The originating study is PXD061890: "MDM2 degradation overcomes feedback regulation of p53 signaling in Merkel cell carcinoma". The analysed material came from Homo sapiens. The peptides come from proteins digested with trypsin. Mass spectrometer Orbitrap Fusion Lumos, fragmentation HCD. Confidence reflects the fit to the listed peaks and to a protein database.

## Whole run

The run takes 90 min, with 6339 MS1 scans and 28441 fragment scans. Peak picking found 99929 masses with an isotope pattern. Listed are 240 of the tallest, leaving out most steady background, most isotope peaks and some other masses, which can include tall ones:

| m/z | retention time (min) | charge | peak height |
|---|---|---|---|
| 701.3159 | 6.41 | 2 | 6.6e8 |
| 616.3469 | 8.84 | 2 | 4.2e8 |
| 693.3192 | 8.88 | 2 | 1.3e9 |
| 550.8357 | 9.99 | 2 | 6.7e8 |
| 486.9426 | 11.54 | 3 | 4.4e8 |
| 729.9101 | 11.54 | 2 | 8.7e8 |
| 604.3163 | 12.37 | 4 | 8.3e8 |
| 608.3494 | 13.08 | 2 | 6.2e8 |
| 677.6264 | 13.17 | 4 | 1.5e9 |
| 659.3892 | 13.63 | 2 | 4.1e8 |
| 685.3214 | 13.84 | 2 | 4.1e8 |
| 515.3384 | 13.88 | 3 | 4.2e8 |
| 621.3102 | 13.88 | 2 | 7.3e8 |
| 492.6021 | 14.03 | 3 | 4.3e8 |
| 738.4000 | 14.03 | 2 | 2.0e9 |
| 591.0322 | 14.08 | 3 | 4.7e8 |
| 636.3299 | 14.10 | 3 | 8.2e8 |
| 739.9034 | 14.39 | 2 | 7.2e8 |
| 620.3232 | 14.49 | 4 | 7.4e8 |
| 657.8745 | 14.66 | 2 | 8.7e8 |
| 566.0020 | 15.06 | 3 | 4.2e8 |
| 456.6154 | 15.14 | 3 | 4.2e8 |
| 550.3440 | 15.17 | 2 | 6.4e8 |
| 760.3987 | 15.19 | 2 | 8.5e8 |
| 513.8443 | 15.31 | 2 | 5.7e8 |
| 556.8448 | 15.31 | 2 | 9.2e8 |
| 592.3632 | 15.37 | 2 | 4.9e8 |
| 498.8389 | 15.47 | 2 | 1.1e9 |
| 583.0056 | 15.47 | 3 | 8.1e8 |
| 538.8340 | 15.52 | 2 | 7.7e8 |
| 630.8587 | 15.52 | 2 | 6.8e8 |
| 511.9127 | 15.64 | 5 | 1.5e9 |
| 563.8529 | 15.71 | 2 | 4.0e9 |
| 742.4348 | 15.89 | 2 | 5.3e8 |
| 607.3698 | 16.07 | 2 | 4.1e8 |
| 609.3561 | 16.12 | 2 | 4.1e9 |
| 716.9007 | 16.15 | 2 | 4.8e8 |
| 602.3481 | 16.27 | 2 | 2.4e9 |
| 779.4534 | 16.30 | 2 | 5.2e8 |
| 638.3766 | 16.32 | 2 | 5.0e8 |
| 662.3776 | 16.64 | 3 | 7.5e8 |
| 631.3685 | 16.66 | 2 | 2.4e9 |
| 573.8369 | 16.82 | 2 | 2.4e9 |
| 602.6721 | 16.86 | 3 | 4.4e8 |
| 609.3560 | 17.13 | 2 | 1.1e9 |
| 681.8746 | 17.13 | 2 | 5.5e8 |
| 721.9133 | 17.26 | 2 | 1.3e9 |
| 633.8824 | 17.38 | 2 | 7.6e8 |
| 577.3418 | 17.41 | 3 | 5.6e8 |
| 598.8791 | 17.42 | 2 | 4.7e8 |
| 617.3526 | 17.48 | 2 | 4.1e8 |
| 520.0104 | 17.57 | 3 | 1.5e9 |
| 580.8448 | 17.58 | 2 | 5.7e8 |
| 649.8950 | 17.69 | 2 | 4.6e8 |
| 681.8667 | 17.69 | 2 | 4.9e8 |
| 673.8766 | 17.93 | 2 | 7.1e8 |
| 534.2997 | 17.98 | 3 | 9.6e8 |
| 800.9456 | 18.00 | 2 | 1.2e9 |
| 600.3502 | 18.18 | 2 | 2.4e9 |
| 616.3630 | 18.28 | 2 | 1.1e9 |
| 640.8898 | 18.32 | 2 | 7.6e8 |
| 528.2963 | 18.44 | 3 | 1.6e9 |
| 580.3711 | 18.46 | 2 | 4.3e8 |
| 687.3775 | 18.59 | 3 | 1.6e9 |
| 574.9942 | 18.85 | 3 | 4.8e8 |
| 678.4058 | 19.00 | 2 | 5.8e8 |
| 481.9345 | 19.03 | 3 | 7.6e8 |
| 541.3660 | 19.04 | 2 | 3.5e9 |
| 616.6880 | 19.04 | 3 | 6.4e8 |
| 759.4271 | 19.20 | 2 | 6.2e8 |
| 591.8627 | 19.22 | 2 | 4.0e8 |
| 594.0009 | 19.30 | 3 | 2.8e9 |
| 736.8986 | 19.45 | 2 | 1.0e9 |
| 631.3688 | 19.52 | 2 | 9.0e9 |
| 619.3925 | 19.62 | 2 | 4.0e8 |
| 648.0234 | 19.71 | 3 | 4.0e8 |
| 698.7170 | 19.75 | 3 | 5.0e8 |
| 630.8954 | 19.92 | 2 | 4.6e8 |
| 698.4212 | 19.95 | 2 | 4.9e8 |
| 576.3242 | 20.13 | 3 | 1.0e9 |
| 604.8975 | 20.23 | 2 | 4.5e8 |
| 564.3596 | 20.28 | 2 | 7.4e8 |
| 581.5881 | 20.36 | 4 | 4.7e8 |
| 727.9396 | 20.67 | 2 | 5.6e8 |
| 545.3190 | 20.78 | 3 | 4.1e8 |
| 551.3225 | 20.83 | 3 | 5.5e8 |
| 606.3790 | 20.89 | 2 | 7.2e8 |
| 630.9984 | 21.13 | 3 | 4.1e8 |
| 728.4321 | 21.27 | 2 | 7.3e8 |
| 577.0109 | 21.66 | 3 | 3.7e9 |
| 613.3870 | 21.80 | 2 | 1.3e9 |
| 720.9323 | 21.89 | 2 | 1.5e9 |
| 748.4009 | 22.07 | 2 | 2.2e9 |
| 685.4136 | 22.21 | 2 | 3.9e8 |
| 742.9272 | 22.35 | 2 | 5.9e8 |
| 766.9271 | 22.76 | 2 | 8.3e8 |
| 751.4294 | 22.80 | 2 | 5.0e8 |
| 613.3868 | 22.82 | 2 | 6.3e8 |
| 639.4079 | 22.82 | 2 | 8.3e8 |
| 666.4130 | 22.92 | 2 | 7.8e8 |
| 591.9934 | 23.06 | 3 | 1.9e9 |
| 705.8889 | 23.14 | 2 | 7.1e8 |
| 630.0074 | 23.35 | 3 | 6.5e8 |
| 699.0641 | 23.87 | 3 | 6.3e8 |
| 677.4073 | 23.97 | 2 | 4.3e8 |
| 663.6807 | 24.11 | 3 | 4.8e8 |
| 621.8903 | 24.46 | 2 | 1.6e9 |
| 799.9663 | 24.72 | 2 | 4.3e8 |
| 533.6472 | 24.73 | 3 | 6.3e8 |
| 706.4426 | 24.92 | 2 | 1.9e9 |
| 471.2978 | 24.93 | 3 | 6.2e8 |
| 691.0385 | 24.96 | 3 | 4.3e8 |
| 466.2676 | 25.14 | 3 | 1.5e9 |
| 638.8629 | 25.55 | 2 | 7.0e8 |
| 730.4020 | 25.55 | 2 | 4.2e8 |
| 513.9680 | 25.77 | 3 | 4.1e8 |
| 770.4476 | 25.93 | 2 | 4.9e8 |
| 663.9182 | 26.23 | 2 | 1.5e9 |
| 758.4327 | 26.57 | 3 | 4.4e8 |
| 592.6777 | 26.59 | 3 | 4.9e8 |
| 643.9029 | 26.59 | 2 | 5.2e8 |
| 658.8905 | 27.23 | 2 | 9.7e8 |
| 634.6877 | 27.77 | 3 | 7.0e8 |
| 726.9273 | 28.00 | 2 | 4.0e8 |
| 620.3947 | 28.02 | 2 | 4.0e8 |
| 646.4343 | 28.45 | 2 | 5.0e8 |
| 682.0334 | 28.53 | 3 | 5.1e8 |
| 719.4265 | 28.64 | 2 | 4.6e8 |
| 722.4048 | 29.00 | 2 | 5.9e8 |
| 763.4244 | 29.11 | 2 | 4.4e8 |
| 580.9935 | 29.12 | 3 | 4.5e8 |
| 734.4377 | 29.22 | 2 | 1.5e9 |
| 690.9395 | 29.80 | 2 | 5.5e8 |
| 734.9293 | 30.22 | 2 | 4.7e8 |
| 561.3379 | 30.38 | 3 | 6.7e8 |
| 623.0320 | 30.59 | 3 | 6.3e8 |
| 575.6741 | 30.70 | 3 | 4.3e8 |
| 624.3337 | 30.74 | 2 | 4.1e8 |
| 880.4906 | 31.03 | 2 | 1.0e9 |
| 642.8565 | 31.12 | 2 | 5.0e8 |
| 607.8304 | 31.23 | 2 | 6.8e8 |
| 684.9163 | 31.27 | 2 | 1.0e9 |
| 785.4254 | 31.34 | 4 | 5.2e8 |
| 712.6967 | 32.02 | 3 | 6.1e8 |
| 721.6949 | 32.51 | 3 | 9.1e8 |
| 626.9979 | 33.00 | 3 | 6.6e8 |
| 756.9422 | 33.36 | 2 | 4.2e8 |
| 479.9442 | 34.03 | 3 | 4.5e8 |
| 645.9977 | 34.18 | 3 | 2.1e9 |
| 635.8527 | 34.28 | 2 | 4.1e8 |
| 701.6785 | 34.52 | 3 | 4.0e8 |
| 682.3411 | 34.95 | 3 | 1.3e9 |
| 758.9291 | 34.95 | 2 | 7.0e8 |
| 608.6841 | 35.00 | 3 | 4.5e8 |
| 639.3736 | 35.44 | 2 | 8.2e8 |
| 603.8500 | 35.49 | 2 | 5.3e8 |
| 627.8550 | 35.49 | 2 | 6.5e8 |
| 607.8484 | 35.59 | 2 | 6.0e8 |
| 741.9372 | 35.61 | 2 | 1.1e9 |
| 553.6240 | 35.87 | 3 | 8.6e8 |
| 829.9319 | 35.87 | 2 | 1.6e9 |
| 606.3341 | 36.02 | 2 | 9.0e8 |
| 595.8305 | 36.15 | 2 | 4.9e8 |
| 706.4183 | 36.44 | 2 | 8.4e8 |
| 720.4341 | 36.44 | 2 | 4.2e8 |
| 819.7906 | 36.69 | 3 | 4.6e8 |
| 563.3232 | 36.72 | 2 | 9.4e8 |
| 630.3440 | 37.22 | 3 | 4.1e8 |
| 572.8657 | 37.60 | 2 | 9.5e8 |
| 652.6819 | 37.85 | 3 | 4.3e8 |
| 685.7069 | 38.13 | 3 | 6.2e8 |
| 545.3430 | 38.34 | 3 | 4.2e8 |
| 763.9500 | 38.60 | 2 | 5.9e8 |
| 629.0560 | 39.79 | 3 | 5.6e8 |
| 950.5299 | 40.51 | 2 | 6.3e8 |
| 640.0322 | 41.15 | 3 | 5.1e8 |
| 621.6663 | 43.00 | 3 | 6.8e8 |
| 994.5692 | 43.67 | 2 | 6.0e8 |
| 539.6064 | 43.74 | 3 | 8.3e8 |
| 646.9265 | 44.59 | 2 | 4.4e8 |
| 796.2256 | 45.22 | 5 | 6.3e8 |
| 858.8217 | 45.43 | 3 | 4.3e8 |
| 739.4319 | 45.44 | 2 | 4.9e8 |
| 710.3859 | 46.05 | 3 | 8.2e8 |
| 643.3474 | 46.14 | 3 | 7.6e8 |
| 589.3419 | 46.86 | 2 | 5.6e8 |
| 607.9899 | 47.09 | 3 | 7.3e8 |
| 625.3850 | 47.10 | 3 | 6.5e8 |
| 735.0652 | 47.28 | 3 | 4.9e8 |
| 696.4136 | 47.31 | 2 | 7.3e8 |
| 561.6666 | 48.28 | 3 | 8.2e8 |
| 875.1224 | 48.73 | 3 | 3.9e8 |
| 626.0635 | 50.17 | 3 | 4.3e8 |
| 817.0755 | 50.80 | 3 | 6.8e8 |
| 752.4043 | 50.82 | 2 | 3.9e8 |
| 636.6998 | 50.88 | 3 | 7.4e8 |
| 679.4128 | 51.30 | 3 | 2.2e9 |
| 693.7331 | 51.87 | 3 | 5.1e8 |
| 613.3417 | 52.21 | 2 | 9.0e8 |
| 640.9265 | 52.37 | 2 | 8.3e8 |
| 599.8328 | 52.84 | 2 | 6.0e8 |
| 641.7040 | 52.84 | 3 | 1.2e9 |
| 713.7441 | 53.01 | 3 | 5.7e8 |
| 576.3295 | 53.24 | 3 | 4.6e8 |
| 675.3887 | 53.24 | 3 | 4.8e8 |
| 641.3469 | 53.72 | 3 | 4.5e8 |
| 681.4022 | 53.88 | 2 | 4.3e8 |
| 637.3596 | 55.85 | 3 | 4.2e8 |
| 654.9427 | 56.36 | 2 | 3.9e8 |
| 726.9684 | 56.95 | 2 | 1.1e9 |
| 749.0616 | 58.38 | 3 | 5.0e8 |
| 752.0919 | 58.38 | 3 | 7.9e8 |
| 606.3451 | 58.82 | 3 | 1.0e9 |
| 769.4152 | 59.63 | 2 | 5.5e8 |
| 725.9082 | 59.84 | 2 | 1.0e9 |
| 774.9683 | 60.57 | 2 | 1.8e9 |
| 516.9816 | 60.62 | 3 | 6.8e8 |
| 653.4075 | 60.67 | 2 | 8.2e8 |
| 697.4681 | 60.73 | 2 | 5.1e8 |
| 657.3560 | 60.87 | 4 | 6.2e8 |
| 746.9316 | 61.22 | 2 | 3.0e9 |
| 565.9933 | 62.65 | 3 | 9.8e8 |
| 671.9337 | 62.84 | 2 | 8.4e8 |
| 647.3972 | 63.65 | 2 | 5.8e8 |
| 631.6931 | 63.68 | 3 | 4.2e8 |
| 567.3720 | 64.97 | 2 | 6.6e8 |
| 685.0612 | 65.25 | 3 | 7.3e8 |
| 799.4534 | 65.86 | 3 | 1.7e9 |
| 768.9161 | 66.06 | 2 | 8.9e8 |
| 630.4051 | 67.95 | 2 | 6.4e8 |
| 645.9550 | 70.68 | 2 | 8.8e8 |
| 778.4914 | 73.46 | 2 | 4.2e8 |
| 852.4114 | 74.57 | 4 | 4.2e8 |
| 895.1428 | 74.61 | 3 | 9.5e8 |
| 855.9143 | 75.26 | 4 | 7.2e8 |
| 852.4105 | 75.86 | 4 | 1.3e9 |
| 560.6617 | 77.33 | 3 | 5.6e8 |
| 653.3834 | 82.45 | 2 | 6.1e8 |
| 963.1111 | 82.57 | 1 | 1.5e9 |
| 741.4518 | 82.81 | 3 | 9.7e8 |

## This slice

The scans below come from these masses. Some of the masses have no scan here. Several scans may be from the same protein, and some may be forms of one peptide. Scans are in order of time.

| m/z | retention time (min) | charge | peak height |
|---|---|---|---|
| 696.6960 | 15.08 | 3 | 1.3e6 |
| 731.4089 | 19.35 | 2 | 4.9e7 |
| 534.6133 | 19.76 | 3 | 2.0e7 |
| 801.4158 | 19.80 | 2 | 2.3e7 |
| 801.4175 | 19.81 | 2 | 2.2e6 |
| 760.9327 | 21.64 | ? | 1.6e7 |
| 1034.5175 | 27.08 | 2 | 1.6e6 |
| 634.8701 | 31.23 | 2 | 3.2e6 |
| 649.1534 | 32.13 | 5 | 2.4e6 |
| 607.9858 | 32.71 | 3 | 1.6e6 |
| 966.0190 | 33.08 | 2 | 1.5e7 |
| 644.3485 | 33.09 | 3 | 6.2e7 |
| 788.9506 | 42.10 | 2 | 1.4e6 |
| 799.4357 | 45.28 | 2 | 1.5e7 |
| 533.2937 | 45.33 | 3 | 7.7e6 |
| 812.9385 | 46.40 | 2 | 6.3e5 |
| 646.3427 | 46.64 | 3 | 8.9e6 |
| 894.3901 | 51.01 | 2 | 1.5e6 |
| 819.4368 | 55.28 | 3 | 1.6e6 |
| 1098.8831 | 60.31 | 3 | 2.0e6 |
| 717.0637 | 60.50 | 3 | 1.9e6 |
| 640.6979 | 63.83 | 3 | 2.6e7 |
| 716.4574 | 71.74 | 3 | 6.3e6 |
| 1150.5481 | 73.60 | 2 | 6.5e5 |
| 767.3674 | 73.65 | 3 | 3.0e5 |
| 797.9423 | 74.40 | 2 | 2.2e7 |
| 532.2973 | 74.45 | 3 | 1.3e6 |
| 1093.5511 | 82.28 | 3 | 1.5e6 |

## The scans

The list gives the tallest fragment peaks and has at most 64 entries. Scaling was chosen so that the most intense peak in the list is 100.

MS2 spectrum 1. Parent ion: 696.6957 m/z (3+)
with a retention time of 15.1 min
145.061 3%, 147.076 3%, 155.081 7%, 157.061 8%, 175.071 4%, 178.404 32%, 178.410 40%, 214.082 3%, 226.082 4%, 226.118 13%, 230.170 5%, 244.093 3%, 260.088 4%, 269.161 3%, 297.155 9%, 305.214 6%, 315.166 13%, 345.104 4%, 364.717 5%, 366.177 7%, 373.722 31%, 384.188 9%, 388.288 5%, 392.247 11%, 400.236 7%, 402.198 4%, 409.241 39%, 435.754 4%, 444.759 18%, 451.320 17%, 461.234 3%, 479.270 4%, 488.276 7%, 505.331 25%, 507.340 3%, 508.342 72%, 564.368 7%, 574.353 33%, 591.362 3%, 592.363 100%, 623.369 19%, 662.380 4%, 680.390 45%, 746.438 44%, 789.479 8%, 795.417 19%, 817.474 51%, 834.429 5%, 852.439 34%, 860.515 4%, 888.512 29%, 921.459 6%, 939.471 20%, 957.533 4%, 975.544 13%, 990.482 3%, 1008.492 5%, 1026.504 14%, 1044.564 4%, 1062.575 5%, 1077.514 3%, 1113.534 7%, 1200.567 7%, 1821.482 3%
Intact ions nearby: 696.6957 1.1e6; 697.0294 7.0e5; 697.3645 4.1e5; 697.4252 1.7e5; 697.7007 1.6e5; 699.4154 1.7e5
Peptide: (tmtpro)-SLSPGAASSSSGDGDGK(tmtpro)
Match probability: 99%
Next best: none close
From: Zinc finger protein AEBP2 (AEBP2, Q6ZN18)
Peak labels: 592.36 b3; 508.34 y2; 817.47 b6; 680.39 y4; 746.44 b5; 852.44 y6; 574.35 b3-H2O; 888.51 b7; 505.33 b2; 939.47 y7; 795.42 y5; 623.37 y3; 451.32 y1; 1026.50 y8; 226.12 internal PGA; 975.54 b8; 392.25 b1; 297.16 internal PGAA; 384.19 internal PGAAS; 789.48 a6; 157.06 internal SS-H2O; 155.08 internal PG; 1200.57 y10; 1113.53 y9; 564.37 a3; 305.21 intact tag; 921.46 y7-H2O; 1062.58 b9; 1008.49 y8-H2O; 834.43 y6-H2O; 957.53 b8-H2O; 175.07 internal SS; 1044.56 b9-H2O; 860.52 a7; 345.10 internal GDGD; 662.38 y4-H2O; 260.09 internal SGD; 145.06 internal SG; 147.08 internal SS-CO; 461.23 y7-H2O 2+

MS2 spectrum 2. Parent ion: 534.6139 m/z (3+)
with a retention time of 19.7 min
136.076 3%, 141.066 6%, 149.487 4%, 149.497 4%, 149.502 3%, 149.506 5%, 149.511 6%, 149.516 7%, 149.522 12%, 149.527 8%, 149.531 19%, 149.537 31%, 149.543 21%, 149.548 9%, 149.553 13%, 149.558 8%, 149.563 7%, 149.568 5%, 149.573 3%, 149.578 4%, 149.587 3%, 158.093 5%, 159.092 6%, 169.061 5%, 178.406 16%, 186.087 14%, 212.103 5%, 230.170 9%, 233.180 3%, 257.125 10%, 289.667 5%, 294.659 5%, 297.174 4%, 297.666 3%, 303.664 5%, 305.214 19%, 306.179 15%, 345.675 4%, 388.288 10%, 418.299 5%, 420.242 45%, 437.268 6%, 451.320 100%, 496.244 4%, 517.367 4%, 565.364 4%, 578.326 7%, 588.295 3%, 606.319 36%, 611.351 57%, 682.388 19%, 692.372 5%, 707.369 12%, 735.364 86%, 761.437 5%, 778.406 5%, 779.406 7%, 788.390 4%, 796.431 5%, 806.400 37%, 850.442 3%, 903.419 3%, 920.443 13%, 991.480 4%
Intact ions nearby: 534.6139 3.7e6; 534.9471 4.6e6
Peptide: (tmtpro)-DWEANAC(cam)K(tmtpro)
Match probability: 99%
Next best: none close
From: Glutamine--fructose-6-phosphate aminotransferase [isomerizing] 1 (GFPT1, Q06210)
Peak labels: 451.32 y1; 735.36 b3; 611.35 y2; 420.24 b1; 806.40 b4; 606.32 b2; 305.21 intact tag; 682.39 y3; 306.18 y2 2+; 186.09 internal AN; 920.44 b5; 707.37 a3; 257.13 internal ANA; 578.33 a2; 779.41 y4-NH3; 159.09 W immonium; 796.43 y4; 778.41 a4; 158.09 internal AN-CO; 991.48 b6; 788.39 b4-H2O; 850.44 y5-NH3; 903.42 b5-NH3; 297.67 y2-NH3 2+

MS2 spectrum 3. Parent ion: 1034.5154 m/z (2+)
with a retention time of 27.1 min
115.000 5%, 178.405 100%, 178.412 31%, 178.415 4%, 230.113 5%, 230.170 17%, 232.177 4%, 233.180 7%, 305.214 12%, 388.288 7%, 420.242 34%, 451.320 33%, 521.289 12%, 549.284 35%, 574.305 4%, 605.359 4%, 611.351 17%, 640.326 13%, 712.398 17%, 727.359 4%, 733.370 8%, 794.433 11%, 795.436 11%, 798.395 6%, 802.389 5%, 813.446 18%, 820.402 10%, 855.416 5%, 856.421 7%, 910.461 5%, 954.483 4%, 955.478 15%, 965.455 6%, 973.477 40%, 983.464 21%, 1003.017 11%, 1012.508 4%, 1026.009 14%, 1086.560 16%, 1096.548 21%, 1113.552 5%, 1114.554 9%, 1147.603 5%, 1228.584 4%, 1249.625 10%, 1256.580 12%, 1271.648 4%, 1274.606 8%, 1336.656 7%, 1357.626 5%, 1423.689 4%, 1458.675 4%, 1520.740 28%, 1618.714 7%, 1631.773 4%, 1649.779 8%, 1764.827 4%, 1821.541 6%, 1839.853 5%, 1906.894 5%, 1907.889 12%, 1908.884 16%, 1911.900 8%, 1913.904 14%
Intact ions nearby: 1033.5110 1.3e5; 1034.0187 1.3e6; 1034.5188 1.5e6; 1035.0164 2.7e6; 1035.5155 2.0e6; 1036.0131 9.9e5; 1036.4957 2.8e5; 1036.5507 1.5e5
Peptide: (tmtpro)-GYDSAGVGFDGGNDK(tmtpro) selected as M+1
Match probability: 55%
Next best: something unlisted [45%]
From: Glutamine--fructose-6-phosphate aminotransferase [isomerizing] 1 (GFPT1, Q06210), if the peptide is right
Peak labels: 451.32 y1; 955.48 b7 13C; 640.33 b3; 305.21 intact tag; 795.44 y5 13C; 794.43 y5; 1114.55 y8 13C; 856.42 b6 13C; 798.40 b5; 1113.55 y8; 855.42 b6; 954.48 b7; 727.36 b4

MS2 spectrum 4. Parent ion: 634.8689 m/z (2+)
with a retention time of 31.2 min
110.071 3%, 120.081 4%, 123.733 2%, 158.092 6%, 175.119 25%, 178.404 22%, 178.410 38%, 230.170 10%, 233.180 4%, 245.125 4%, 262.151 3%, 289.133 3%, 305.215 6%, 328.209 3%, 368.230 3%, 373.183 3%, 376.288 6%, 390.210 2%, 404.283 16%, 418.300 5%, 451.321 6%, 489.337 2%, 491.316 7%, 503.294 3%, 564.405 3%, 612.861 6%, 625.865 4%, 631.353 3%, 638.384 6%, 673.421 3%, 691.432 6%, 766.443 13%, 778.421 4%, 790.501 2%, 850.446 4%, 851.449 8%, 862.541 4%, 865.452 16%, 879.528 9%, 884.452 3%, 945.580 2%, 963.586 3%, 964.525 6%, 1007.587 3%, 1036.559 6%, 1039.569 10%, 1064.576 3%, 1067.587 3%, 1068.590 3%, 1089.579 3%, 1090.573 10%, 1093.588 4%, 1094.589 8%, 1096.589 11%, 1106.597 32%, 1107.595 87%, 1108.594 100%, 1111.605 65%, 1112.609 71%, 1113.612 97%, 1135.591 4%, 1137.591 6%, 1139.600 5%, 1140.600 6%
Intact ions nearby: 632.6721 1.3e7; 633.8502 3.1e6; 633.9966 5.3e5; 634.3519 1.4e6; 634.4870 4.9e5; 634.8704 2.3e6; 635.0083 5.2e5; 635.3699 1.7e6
Peptide: (tmtpro)-VSFQLQSR
Match probability: 99%
Next best: none close
From: von Willebrand factor A domain-containing protein 5B2 (VWA5B2, Q8N398)
Peak labels: 175.12 y1; 865.45 y7; 404.28 b1; 766.44 b4; 879.53 b5; 491.32 b2; 638.38 b3; 376.29 a1; 305.22 intact tag; 158.09 y1-NH3; 625.87 p-H2O 2+; 120.08 F immonium; 245.13 y2-NH3; 778.42 y6; 1007.59 b6; 373.18 y3-NH3; 262.15 y2; 503.29 y4; 631.35 y5; 390.21 y3

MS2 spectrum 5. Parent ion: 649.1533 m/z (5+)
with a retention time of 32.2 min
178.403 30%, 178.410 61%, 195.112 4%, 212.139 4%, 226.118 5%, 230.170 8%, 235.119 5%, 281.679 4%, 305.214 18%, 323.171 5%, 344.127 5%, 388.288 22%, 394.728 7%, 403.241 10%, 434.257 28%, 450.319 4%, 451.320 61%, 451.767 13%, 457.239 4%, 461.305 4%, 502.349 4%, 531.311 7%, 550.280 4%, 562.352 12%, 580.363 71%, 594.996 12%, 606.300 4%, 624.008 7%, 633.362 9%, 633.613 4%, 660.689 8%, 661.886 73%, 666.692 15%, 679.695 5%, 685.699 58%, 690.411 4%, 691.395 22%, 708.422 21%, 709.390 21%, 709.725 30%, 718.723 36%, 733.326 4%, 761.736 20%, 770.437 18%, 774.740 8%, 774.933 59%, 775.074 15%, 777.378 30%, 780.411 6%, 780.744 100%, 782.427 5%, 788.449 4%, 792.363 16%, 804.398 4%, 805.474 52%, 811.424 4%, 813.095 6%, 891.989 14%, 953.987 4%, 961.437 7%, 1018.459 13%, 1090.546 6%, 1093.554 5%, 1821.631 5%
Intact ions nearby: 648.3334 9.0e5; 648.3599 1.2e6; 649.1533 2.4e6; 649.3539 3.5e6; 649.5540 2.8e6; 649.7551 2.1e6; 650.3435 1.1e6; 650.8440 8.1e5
Peptide: (tmtpro)-EPMDLK(tmtpro)PEPHSQGVEGPPQEK(tmtpro)
Match probability: 99%
Next best: none close
From: E3 ubiquitin-protein ligase RNF25 (RNF25, Q96BH1)
Peak labels: 780.74 b16 3+; 661.89 b6 2+; 580.36 y2; 451.32 y1; 774.93 b8 2+; 685.70 b13 3+; 805.47 y4; 718.72 b14 3+; 777.38 b4; 434.26 b1; 691.40 y3-NH3; 708.42 y3; 761.74 b15 3+; 305.21 intact tag; 666.69 b12 3+; 891.99 b10 2+; 451.77 y5 2+; 562.35 y2-H2O; 595.00 b10 3+; 403.24 y4 2+; 624.01 b11 3+; 394.73 y4-NH3 2+; 531.31 b2; 813.10 b17 3+; 323.17 internal PPQ; 226.12 internal PQ; 235.12 internal PH; 344.13 internal PMD; 195.11 internal PP; 606.30 internal PHSQGV; 281.68 y2-H2O 2+; 690.41 y3-H2O; 788.45 y4-NH3

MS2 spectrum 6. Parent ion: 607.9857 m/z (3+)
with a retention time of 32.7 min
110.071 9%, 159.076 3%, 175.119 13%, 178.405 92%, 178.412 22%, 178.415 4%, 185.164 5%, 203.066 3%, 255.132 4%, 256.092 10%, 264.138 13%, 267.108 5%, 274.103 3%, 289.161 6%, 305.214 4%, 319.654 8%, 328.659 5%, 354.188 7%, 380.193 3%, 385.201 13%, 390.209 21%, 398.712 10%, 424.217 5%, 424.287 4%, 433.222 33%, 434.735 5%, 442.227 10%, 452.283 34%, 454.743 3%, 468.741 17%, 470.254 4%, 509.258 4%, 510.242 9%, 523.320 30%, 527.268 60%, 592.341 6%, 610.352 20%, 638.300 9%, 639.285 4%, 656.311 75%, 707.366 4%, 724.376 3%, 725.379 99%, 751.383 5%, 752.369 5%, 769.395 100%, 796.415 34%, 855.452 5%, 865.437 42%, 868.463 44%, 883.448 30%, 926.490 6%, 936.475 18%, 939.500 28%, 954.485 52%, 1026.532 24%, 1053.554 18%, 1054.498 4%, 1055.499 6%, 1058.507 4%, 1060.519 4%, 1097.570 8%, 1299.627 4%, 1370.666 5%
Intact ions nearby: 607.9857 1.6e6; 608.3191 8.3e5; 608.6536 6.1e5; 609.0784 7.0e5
Peptide: (tmtpro)-FASDASAVIEHTNR
Match probability: 99%
Next best: none close
From: Glutamine--fructose-6-phosphate aminotransferase [isomerizing] 1 (GFPT1, Q06210)
Peak labels: 769.40 y6; 725.38 b4; 656.31 y5; 527.27 y4; 954.49 b7; 868.46 y7; 865.44 b6-H2O; 452.28 b1; 796.42 b5; 883.45 b6; 523.32 b2; 939.50 y8; 1026.53 y9; 390.21 y3; 610.35 b3; 1053.55 b8; 936.48 b7-H2O; 264.14 y4 2+; 385.20 y6 2+; 175.12 y1; 256.09 internal ASD-H2O; 638.30 y5-H2O; 110.07 H immonium; 510.24 y4-NH3; 319.65 y5-H2O 2+; 1097.57 y10; 592.34 b3-H2O; 926.49 a7; 289.16 y2; 434.74 y7 2+; 855.45 a6; 267.11 internal EH; 751.38 y6-H2O; 328.66 y5 2+; 752.37 y6-NH3; 1370.67 y13; 639.29 y5-NH3; 255.13 y4-H2O 2+; 470.25 y8 2+; 707.37 b4-H2O; 509.26 y4-H2O; 1299.63 y12; 305.21 intact tag; 424.29 a1; 380.19 internal IEH; 203.07 internal SD; 274.10 internal ASD; 159.08 internal AS

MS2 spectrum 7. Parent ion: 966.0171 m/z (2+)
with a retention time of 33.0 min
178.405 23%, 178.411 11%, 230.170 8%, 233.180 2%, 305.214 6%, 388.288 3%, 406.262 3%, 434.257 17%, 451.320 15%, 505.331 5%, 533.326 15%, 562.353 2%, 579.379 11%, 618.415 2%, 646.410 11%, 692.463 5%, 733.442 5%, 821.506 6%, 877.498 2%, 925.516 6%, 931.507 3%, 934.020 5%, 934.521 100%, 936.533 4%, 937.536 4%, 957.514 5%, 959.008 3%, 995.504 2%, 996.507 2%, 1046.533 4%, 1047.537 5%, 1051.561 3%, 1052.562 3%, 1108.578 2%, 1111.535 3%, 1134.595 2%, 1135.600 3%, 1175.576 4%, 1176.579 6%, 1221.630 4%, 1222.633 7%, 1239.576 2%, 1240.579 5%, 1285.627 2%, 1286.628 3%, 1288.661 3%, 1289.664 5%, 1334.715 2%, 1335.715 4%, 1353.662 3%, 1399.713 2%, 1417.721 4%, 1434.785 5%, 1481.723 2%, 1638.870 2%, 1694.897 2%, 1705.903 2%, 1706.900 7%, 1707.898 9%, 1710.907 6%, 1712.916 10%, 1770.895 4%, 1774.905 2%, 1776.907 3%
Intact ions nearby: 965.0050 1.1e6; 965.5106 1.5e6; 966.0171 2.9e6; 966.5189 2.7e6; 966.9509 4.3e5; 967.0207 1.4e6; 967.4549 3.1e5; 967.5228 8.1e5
Peptide: (tmtpro)-EVLSM(ox)DDEIQK(tmtpro)
Match probability: 99%
Next best: none close
From: Glutamine--fructose-6-phosphate aminotransferase [isomerizing] 1 (GFPT1, Q06210)
Peak labels: 434.26 b1; 533.33 b2; 451.32 y1; 646.41 b3; 579.38 y2; 305.21 intact tag; 1176.58 b8-CH4SO 13C; 821.51 y4; 505.33 a2; 957.51 p-NH3 2+; 1047.54 b7-CH4SO 13C; 692.46 y3; 733.44 b4; 934.02 p-CH4SO 2+; 1175.58 b8-CH4SO; 937.54 y5 13C; 1221.63 y8-CH4SO; 1046.53 b7-CH4SO; 936.53 y5; 1052.56 y6 13C; 1051.56 y6; 931.51 b6-CH4SO; 1288.66 b9-CH4SO; 406.26 a1; 1334.72 y9-CH4SO; 562.35 y2-NH3; 996.51 b6 13C; 1134.60 y7-CH4SO; 995.50 b6; 618.42 a3; 1285.63 y8; 1239.58 b8

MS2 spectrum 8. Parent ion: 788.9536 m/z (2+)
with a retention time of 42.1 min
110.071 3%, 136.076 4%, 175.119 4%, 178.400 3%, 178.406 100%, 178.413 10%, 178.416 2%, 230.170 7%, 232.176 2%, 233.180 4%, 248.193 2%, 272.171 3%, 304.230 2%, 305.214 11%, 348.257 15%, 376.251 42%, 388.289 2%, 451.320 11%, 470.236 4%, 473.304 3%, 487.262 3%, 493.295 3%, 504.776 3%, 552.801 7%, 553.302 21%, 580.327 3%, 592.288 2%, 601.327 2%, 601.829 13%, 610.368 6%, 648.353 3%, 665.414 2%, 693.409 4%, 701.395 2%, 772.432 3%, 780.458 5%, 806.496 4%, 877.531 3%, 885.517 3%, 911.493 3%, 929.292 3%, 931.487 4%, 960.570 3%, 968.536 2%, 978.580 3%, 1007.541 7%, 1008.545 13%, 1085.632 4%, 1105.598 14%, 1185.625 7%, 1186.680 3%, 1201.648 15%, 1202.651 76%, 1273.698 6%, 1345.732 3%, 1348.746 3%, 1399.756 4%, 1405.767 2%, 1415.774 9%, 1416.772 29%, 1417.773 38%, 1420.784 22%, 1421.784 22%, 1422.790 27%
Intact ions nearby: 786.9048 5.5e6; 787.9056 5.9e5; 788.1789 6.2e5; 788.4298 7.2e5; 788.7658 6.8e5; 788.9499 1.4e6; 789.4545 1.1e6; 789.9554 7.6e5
Peptide: (tmtpro)-APPPGGWPLQPR
Match probability: 98%
Next best: none close
From: Zinc finger matrin-type protein 5 (ZMAT5, Q9UDW3)
Peak labels: 376.25 b1; 1201.65 y11; 348.26 a1; 305.21 intact tag; 1007.54 y9; 552.80 y10 2+; 610.37 y5; 175.12 y1; 272.17 y2; 473.30 b2; 601.33 y11 2+

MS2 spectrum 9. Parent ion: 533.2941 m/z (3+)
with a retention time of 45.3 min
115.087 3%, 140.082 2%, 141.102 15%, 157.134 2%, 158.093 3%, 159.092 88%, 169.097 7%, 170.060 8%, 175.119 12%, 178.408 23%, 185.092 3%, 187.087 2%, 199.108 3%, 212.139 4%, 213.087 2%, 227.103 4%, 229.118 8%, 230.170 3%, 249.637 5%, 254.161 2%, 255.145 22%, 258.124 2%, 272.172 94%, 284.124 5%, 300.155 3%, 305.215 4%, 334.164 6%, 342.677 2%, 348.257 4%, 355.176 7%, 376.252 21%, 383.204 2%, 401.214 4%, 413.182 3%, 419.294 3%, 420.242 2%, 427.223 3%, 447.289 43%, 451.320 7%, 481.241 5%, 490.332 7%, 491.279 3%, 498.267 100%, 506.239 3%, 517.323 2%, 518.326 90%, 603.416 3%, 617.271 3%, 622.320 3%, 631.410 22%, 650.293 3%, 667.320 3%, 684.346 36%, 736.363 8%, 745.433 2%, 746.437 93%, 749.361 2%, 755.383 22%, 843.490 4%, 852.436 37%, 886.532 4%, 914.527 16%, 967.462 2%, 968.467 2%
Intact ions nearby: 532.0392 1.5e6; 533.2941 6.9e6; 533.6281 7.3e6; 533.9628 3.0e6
Peptide: (tmtpro)-AAALDPAWPEPR
Match probability: 99%
Next best: none close
From: Tetratricopeptide repeat protein 5 (TTC5, Q8N0Z6)
Peak labels: 498.27 y4; 272.17 y2; 746.44 b5; 518.33 b3; 159.09 W immonium; 447.29 b2; 852.44 y7; 684.35 y5; 631.41 b4; 755.38 y6; 255.15 y2-NH3; 376.25 b1; 914.53 b7; 141.10 internal PA-CO; 175.12 y1; 229.12 internal LD; 169.10 internal PA; 355.18 internal PAW; 490.33 a3; 334.16 y5-NH3 2+; 481.24 y4-NH3; 249.64 y4 2+; 284.12 internal DPA; 348.26 a1; 227.10 internal PE; 401.21 y3; 305.22 intact tag; 886.53 a7; 843.49 b6; 185.09 internal DP-CO; 199.11 internal PE-CO; 603.42 a4; 413.18 internal WPE; 419.29 a2; 300.16 internal ALD; 158.09 y1-NH3; 667.32 y5-NH3; 254.16 y2-H2O; 213.09 internal DP; 258.12 internal AW; 968.47 y8 13C; 342.68 y5 2+; 383.20 y3-H2O; 967.46 y8

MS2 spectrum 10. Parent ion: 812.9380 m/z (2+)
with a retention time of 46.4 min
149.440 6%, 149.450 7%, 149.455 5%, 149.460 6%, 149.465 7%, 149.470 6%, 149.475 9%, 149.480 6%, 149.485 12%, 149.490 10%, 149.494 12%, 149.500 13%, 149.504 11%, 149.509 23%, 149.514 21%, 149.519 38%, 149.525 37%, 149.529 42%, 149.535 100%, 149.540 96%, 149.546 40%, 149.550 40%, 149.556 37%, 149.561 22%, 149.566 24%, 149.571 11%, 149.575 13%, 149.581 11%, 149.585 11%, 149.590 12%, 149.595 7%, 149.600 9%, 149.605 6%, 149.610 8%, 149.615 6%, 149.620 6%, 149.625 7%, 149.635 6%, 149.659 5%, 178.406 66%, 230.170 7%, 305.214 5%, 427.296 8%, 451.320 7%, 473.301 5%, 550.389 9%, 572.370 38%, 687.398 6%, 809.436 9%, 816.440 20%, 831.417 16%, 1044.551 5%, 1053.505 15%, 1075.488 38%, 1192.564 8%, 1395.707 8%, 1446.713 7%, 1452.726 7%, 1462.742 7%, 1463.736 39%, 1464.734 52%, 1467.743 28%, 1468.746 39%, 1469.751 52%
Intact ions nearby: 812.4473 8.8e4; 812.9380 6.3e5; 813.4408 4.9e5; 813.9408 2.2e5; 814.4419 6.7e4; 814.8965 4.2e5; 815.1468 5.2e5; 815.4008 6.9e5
Peptide: (tmtpro)-FELDEDVK(tmtpro) and a sodium ion in place of a proton (+21.982 Da), position not fixed by the fragments
Match probability: 40%
Next best: something unlisted [60%]
From: Ubiquitin carboxyl-terminal hydrolase 5 (USP5, P45974), if the peptide is right
Peak labels: 1075.49 b6; 816.44 y4; 809.44 b4; 550.39 y2; 451.32 y1; 687.40 y3; 305.21 intact tag; 1044.55 y6

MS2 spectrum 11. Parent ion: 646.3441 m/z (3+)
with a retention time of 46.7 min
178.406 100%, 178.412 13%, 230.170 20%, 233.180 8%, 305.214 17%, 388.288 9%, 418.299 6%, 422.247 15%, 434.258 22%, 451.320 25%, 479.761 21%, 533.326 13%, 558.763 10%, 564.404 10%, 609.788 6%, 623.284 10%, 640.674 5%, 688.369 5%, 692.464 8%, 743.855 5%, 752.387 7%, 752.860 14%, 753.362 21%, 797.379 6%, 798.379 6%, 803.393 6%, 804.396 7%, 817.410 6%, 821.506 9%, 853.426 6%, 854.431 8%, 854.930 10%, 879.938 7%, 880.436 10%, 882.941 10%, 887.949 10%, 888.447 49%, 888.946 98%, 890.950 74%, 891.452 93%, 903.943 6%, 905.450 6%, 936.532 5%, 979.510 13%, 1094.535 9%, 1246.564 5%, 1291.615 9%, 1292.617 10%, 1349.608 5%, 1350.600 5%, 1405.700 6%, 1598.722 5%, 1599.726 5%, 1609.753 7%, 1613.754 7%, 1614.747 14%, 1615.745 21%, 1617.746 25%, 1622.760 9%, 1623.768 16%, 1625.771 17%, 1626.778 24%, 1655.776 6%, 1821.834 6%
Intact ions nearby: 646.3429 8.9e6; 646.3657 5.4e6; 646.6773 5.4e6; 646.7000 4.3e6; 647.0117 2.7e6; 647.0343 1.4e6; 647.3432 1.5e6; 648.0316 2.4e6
Peptide: (tmtpro)-EVLSMDDEIQK(tmtpro) and a sodium ion in place of a proton (+21.982 Da), position not fixed by the fragments
Match probability: 40%
Next best: something unlisted [60%]
From: Glutamine--fructose-6-phosphate aminotransferase [isomerizing] 1 (GFPT1, Q06210), if the peptide is right
Peak labels: 451.32 y1; 434.26 b1; 479.76 y5 2+; 305.21 intact tag; 422.25 y4 2+; 979.51 b6; 533.33 b2; 1292.62 y8 13C; 1291.62 y8; 1094.54 b7; 692.46 y3; 752.39 y10 2+; 640.67 p-NH3 3+

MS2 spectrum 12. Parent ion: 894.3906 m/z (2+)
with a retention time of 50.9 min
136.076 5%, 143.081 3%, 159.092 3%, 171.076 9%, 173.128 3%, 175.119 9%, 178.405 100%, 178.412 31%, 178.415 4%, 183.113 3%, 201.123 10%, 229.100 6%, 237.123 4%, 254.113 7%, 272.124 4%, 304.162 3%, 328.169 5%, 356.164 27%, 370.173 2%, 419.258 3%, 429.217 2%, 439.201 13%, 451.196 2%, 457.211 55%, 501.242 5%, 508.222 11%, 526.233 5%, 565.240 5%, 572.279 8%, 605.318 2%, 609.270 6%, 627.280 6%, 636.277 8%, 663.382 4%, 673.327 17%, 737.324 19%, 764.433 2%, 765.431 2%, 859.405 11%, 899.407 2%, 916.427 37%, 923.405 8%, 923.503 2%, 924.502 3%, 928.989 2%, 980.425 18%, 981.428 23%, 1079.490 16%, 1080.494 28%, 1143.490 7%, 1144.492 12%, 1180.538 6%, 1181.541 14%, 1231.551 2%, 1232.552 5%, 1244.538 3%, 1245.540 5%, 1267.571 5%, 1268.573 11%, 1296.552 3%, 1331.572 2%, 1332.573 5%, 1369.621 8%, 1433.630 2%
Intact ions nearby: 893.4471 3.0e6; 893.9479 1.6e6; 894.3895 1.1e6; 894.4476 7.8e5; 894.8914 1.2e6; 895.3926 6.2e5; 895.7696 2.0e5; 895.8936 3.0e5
Peptide: no reliable match

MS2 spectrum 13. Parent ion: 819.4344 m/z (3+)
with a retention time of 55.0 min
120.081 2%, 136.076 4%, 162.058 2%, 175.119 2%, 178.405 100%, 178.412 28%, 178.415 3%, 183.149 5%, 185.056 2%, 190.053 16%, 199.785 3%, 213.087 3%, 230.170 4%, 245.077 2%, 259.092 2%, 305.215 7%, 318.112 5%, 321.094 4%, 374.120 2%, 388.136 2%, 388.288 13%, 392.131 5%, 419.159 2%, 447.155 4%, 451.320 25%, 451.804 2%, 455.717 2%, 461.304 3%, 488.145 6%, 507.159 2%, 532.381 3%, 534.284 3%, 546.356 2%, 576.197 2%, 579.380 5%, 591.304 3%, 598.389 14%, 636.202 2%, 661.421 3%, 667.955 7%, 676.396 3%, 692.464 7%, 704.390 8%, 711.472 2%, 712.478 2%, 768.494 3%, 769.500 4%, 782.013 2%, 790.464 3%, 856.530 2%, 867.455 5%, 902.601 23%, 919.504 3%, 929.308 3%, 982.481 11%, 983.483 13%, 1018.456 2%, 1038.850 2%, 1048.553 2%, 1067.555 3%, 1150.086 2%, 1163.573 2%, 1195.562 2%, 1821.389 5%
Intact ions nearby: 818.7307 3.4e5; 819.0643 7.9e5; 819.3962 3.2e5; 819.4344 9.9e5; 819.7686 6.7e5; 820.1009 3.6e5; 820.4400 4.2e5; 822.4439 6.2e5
Peptide: (ac)-M(ox)MADEEEEVK(tmtpro)PILQK(tmtpro)
Match probability: 90%
Next best: (ac)-MM(ox)ADEEEEVK(tmtpro)PILQK(tmtpro) [5%]
From: Tetratricopeptide repeat protein 5 (TTC5, Q8N0Z6)
Peak labels (top candidate): 451.32 y1; 902.60 y5; 190.05 b1; 305.22 intact tag; 667.96 y6 2+; 692.46 y3; 392.13 b3; 579.38 y2; 318.11 internal MAD; 321.09 b2; 447.16 internal MADE; 661.42 internal EVK(tmtpro); 790.46 internal EEVK(tmtpro); 451.80 y5 2+; 162.06 a1; 388.14 internal EEE; 374.12 b3-H2O; 782.01 y8 2+; 507.16 b4; 636.20 b5

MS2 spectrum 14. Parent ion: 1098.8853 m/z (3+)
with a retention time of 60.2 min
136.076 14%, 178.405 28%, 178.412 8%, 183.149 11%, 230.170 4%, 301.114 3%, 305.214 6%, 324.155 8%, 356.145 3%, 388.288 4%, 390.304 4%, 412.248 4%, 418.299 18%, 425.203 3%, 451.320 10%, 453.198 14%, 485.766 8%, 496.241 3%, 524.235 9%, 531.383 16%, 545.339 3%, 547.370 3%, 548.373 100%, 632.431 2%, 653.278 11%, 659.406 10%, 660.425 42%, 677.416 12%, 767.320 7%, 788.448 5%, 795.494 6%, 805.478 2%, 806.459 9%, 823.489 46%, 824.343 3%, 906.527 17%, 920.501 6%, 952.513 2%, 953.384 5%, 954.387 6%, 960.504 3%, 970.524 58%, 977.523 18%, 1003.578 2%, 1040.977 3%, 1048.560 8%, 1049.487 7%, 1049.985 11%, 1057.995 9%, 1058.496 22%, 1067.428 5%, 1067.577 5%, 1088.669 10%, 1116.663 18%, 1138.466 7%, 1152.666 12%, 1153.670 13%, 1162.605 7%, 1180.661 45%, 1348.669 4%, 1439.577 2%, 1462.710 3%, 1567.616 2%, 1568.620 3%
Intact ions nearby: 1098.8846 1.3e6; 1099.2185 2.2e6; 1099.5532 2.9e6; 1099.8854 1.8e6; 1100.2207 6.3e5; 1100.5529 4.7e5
Peptide: (tmtpro)-LLEYM(ox)PLPPEEAENGENAGNEEPK(tmtpro)
Match probability: 99%
Next best: none close
From: Apoptosis inhibitor 5 (API5, Q9BZZ5)
Peak labels: 548.37 y2; 970.52 b5; 823.49 b4; 1180.66 b7; 660.43 b3; 1058.50 y17 2+ 13C; 977.52 y6; 418.30 b1; 1116.66 b7-CH4SO; 906.53 b5-CH4SO; 531.38 b2; 136.08 Y immonium; 453.20 internal PPEE; 1153.67 a7 13C; 1152.67 a7; 677.42 y3; 653.28 internal PPEEAE; 1049.99 y17-NH3 2+ 13C; 659.41 y3-H2O; 451.32 y1; 806.46 y4; 1058.00 y17 2+; 524.24 internal PPEEA; 1048.56 y7; 324.16 internal PPE; 1049.49 y17-NH3 2+; 1162.61 y8; 920.50 y5; 795.49 a4; 305.21 intact tag; 788.45 y4-H2O; 1067.58 b6; 390.30 a1; 1348.67 y10; 1462.71 y11; 356.15 internal PEE; 301.11 internal ENG; 960.50 y6-NH3; 805.48 b4-H2O; 1003.58 b6-CH4SO; 632.43 a3; 952.51 b5-H2O

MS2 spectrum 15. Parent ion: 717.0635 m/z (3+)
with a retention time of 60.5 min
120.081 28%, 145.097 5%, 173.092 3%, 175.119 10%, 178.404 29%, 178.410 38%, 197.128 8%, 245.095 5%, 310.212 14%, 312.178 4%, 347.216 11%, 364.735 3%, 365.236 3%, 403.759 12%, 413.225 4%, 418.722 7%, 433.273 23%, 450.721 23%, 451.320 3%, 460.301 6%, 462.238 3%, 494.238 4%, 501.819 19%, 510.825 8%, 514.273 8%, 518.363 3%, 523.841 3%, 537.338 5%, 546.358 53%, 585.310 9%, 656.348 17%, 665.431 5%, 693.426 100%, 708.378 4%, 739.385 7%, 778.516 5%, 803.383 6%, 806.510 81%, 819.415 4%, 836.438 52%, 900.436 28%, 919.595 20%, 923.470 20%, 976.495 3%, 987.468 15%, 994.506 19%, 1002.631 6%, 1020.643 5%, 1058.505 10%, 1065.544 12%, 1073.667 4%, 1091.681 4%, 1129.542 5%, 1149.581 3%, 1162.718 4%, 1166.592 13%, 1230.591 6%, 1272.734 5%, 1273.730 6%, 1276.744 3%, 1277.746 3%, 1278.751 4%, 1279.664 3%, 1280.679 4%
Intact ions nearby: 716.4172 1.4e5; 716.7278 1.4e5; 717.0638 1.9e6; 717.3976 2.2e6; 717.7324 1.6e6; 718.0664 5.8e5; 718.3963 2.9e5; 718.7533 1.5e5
Peptide: (tmtpro)-QLFLLTAASPM(ox)AATTHR
Match probability: 99%
Next best: none close
From: von Willebrand factor A domain-containing protein 5B2 (VWA5B2, Q8N398)
Peak labels: 693.43 b3; 806.51 b4; 546.36 b2; 836.44 y8-CH4SO; 120.08 F immonium; 900.44 y8; 450.72 y8 2+; 433.27 b1; 923.47 y9-CH4SO; 919.60 b5; 994.51 y10-CH4SO; 656.35 y6; 987.47 y9; 1166.59 y12-CH4SO; 1065.54 y11-CH4SO; 175.12 y1; 1058.51 y10; 585.31 y5; 514.27 y4; 739.39 y7-CH4SO; 418.72 y8-CH4SO 2+; 1002.63 b6-H2O; 803.38 y7; 1230.59 y12; 665.43 a3; 1020.64 b6; 245.10 internal PM(ox); 1129.54 y11; 778.52 a4; 145.10 internal TA-CO; 413.23 y3; 1162.72 b8; 312.18 y2; 494.24 y9 2+; 1073.67 b7-H2O; 1091.68 b7; 462.24 y9-CH4SO 2+; 173.09 internal TA; 518.36 a2

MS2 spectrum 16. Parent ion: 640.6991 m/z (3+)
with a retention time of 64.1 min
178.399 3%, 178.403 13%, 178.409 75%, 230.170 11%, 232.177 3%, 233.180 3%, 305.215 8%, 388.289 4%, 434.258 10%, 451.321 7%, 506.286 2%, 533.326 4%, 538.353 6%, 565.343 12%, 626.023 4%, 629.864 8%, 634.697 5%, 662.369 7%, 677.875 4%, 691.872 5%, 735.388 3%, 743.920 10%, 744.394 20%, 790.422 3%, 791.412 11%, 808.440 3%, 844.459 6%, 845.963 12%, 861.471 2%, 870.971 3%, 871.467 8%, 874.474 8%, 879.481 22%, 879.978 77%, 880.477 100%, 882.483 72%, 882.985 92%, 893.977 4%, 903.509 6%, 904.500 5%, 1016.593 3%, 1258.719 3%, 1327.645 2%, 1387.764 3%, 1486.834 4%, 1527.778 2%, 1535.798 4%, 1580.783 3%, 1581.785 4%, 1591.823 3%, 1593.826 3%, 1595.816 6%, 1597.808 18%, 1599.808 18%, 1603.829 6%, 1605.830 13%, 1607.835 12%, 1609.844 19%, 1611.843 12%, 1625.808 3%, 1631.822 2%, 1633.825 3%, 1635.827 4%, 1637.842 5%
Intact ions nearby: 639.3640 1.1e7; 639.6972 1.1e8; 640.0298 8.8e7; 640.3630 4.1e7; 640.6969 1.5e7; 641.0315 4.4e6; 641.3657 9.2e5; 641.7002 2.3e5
Peptide: (tmtpro)-EVEELILTESK(tmtpro) + a sodium ion in place of a proton (+21.982 Da) (site open)
Match probability: 40%
Next best: something unlisted [60%]
From: Apoptosis inhibitor 5 (API5, Q9BZZ5), if the peptide is right
Peak labels: 565.34 y7 2+; 791.41 b4; 743.92 y10 2+; 434.26 b1; 629.86 y8 2+; 305.22 intact tag; 662.37 b3; 451.32 y1; 903.51 y5; 538.35 y2; 904.50 b5; 634.70 p-H2O 3+; 533.33 b2; 1486.83 y10; 1016.59 y6; 790.42 y4; 1387.76 y9; 1258.72 y8

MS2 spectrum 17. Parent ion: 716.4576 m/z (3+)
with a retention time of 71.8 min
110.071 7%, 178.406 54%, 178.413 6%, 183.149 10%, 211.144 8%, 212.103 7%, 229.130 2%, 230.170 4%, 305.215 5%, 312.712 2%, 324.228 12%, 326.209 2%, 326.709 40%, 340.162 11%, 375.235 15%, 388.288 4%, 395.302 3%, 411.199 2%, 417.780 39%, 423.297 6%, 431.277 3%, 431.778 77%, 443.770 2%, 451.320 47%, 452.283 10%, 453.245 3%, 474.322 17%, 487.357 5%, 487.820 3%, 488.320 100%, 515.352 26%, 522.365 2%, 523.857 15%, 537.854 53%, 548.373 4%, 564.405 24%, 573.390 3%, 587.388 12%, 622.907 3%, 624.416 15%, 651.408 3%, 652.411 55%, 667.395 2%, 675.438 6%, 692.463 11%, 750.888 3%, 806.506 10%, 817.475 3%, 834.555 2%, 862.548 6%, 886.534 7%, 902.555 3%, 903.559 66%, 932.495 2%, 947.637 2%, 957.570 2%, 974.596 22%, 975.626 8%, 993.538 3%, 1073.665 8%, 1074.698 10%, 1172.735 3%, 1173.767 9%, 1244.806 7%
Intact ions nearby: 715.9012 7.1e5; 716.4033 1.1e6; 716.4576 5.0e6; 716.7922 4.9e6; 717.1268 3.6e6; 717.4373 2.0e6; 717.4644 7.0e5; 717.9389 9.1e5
Peptide: not identified

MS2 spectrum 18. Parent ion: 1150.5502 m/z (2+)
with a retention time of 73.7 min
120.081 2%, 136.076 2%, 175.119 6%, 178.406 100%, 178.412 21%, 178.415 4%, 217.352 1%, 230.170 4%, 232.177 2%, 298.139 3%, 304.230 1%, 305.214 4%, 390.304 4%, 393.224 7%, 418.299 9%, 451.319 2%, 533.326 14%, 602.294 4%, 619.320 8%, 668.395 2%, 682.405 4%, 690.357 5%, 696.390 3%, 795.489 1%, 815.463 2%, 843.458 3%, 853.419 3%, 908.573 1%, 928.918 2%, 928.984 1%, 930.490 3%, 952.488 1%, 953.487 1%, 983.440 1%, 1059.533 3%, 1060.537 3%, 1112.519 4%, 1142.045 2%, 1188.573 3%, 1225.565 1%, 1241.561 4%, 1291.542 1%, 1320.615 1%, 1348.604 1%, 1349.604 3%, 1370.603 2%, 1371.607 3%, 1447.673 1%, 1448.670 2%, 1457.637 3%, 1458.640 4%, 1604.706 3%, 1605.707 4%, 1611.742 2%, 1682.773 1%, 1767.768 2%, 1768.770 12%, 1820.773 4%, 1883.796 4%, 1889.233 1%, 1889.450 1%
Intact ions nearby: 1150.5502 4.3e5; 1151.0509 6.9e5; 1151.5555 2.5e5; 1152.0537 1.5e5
Peptide: (tmtpro)-LDYFSEEC(cam)VYAPEAFR
Match probability: 99%
Next best: none close
From: Cytoplasmic tRNA 2-thiolation protein 1 (CTU1, Q7Z7A3)
Peak labels: 533.33 b2; 418.30 b1; 619.32 y5; 393.22 y3; 175.12 y1; 690.36 y6; 1241.56 y10; 602.29 y5-NH3; 305.21 intact tag; 390.30 a1; 1112.52 y9; 1605.71 y13 13C; 696.39 b3; 1060.54 b6 13C; 843.46 b4; 853.42 y7; 1371.61 y11 13C; 1188.57 b7; 1059.53 b6; 298.14 internal APE; 1604.71 y13; 1457.64 y12; 930.49 b5; 1767.77 y14; 668.40 a3; 815.46 a4; 1370.60 y11; 1448.67 b9 13C; 136.08 Y immonium; 120.08 F immonium; 1447.67 b9; 1348.60 b8; 952.49 y8; 1320.62 a8

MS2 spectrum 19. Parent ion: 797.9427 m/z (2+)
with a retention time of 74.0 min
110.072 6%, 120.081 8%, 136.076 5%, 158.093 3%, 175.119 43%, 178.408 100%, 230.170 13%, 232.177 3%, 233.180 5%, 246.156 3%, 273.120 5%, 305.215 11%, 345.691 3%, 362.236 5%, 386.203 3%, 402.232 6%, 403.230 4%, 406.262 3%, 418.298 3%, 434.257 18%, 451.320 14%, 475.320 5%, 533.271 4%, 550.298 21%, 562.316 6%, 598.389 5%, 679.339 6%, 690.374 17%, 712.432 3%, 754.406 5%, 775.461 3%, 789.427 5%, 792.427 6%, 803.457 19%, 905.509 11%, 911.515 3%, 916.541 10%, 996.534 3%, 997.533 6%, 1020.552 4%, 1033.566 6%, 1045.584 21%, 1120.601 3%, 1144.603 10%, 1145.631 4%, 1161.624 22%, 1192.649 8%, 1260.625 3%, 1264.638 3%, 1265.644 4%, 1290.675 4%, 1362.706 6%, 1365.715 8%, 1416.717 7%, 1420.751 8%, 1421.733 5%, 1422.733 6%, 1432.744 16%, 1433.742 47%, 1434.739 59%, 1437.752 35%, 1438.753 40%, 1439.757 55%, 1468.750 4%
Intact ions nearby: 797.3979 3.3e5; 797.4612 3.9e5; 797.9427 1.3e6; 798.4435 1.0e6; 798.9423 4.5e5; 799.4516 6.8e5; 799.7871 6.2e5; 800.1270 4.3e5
Peptide: (tmtpro)-EQQLLEFLDR
Match probability: 99%
Next best: none close
From: Tetratricopeptide repeat protein 5 (TTC5, Q8N0Z6)
Peak labels: 175.12 y1; 1161.62 y9; 550.30 y4; 1045.58 b6; 803.46 b4; 434.26 b1; 690.37 b3; 305.22 intact tag; 905.51 y7; 916.54 b5; 1144.60 y9-NH3; 1192.65 b7; 120.08 F immonium; 1420.75 b9; 792.43 y6; 562.32 b2; 679.34 y5; 1033.57 y8; 273.12 y2-NH3; 789.43 p-NH3 2+; 403.23 y3; 533.27 y4-NH3; 158.09 y1-NH3; 406.26 a1; 775.46 a4; 386.20 y3-NH3

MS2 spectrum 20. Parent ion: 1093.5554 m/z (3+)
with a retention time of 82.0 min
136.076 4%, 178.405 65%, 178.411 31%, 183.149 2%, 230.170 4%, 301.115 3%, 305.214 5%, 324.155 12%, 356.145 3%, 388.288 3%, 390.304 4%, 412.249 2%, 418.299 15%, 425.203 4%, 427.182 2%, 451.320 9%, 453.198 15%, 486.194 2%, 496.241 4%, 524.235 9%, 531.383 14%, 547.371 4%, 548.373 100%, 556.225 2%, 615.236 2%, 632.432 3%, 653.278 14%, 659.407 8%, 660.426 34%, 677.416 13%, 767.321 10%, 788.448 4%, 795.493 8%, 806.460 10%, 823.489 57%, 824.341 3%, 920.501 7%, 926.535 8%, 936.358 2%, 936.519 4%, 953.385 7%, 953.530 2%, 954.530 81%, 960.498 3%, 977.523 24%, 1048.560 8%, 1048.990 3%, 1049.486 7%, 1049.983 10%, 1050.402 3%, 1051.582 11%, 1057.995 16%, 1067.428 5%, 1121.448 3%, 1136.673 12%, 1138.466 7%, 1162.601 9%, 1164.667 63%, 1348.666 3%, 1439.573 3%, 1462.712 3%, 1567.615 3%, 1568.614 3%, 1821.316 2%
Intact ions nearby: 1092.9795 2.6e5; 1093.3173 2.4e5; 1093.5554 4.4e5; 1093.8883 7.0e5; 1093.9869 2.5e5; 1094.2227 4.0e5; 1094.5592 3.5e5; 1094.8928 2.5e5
Relative to scan 14, this peptide measures about 15.99 Da lighter. Shared peaks include that scan's y4, y5, y6, y7, y8, y10, y11 and y17 2+. Moved by the same mass: that scan's b5 to 954.53, b6 to 1051.58, b7 to 1164.67.
Peptide: (tmtpro)-LLEYMPLPPEEAENGENAGNEEPK(tmtpro)
Match probability: 99%
Next best: none close
From: Apoptosis inhibitor 5 (API5, Q9BZZ5)
Peak labels: 548.37 y2; 954.53 b5; 1164.67 b7; 823.49 b4; 660.43 b3; 977.52 y6; 1058.00 y17 2+; 418.30 b1; 453.20 internal PPEE; 653.28 internal PPEEAE; 531.38 b2; 677.42 y3; 1136.67 a7; 324.16 internal PPE; 1051.58 b6; 1049.98 y17-NH3 2+ 13C; 806.46 y4; 451.32 y1; 524.24 internal PPEEA; 1162.60 y8; 795.49 a4; 659.41 y3-H2O; 926.54 a5; 1048.56 y7; 920.50 y5; 1049.49 y17-NH3 2+; 305.21 intact tag; 936.52 b5-H2O; 390.30 a1; 788.45 y4-H2O; 136.08 Y immonium; 1348.67 y10; 1048.99 y17-H2O 2+; 356.15 internal PEE; 632.43 a3; 301.12 internal ENG; 960.50 y6-NH3; 1462.71 y11; 556.23 internal PEEAE; 427.18 internal PEEA

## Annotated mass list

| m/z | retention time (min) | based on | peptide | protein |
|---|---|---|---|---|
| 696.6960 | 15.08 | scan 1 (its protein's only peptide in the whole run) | (tmtpro)-SLSPGAASSSSGDGDGK(tmtpro) | AEBP2 (rests on one peptide) |
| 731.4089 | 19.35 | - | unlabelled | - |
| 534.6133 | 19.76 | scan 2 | (tmtpro)-DWEANAC(cam)K(tmtpro) | GFPT1 |
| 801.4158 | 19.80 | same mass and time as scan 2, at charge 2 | (tmtpro)-DWEANAC(cam)K(tmtpro) | GFPT1 |
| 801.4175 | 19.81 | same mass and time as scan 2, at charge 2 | (tmtpro)-DWEANAC(cam)K(tmtpro) | GFPT1 |
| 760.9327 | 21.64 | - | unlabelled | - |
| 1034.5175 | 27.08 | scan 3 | (tmtpro)-GYDSAGVGFDGGNDK(tmtpro) selected as M+1 (uncertain) | GFPT1, if the peptide is right |
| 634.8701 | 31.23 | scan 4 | (tmtpro)-VSFQLQSR | VWA5B2 |
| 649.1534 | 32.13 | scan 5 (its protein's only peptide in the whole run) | (tmtpro)-EPMDLK(tmtpro)PEPHSQGVEGPPQEK(tmtpro) | RNF25 (rests on one peptide) |
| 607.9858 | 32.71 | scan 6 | (tmtpro)-FASDASAVIEHTNR | GFPT1 |
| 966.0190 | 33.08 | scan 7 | (tmtpro)-EVLSM(ox)DDEIQK(tmtpro) | GFPT1 |
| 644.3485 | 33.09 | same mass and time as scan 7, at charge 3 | (tmtpro)-EVLSM(ox)DDEIQK(tmtpro) | GFPT1 |
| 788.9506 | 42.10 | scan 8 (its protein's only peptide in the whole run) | (tmtpro)-APPPGGWPLQPR | ZMAT5 (rests on one peptide) |
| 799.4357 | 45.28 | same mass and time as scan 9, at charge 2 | (tmtpro)-AAALDPAWPEPR | TTC5 |
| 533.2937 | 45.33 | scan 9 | (tmtpro)-AAALDPAWPEPR | TTC5 |
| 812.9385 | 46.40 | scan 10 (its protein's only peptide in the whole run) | (tmtpro)-FELDEDVK(tmtpro) + a sodium ion in place of a proton (+21.982 Da) (site open) (only a guess) | USP5, if the peptide is right (rests on one peptide) |
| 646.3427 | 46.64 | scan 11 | (tmtpro)-EVLSMDDEIQK(tmtpro) + a sodium ion in place of a proton (+21.982 Da) (site open) (only a guess) | GFPT1, if the peptide is right |
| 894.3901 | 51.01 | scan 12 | unlabelled | - |
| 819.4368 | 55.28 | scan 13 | (ac)-M(ox)MADEEEEVK(tmtpro)PILQK(tmtpro) (site uncertain) | TTC5 |
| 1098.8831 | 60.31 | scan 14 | (tmtpro)-LLEYM(ox)PLPPEEAENGENAGNEEPK(tmtpro) | API5 |
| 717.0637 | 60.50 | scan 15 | (tmtpro)-QLFLLTAASPM(ox)AATTHR | VWA5B2 |
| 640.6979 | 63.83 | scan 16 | (tmtpro)-EVEELILTESK(tmtpro) and a sodium ion in place of a proton (+21.982 Da), position not fixed by the fragments (only a guess) | API5, if the peptide is right |
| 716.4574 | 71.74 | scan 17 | unlabelled | - |
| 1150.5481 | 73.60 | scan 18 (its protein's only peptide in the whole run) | (tmtpro)-LDYFSEEC(cam)VYAPEAFR | CTU1 (rests on one peptide) |
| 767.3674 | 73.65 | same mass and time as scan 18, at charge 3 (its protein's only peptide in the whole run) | (tmtpro)-LDYFSEEC(cam)VYAPEAFR | CTU1 (rests on one peptide) |
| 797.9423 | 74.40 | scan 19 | (tmtpro)-EQQLLEFLDR | TTC5 |
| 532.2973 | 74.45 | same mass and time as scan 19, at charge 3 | (tmtpro)-EQQLLEFLDR | TTC5 |
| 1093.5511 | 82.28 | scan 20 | (tmtpro)-LLEYMPLPPEEAENGENAGNEEPK(tmtpro) | API5 |

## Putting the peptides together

- Scans 2, 6 and 7: 3 peptides of Glutamine--fructose-6-phosphate aminotransferase [isomerizing] 1 (GFPT1, Q06210). These scans cover residues 49-56, 277-290 and 537-547 of its 699 residues. Scans 3 and 11 may belong here too.
- Scans 4 and 15: 2 peptides of von Willebrand factor A domain-containing protein 5B2 (VWA5B2, Q8N398). These scans cover residues 71-78 and 445-461 of its 1242 residues.
- Scans 9, 13 and 19: 3 peptides of Tetratricopeptide repeat protein 5 (TTC5, Q8N0Z6). These scans cover residues 1-15, 250-261 and 264-273 of its 440 residues.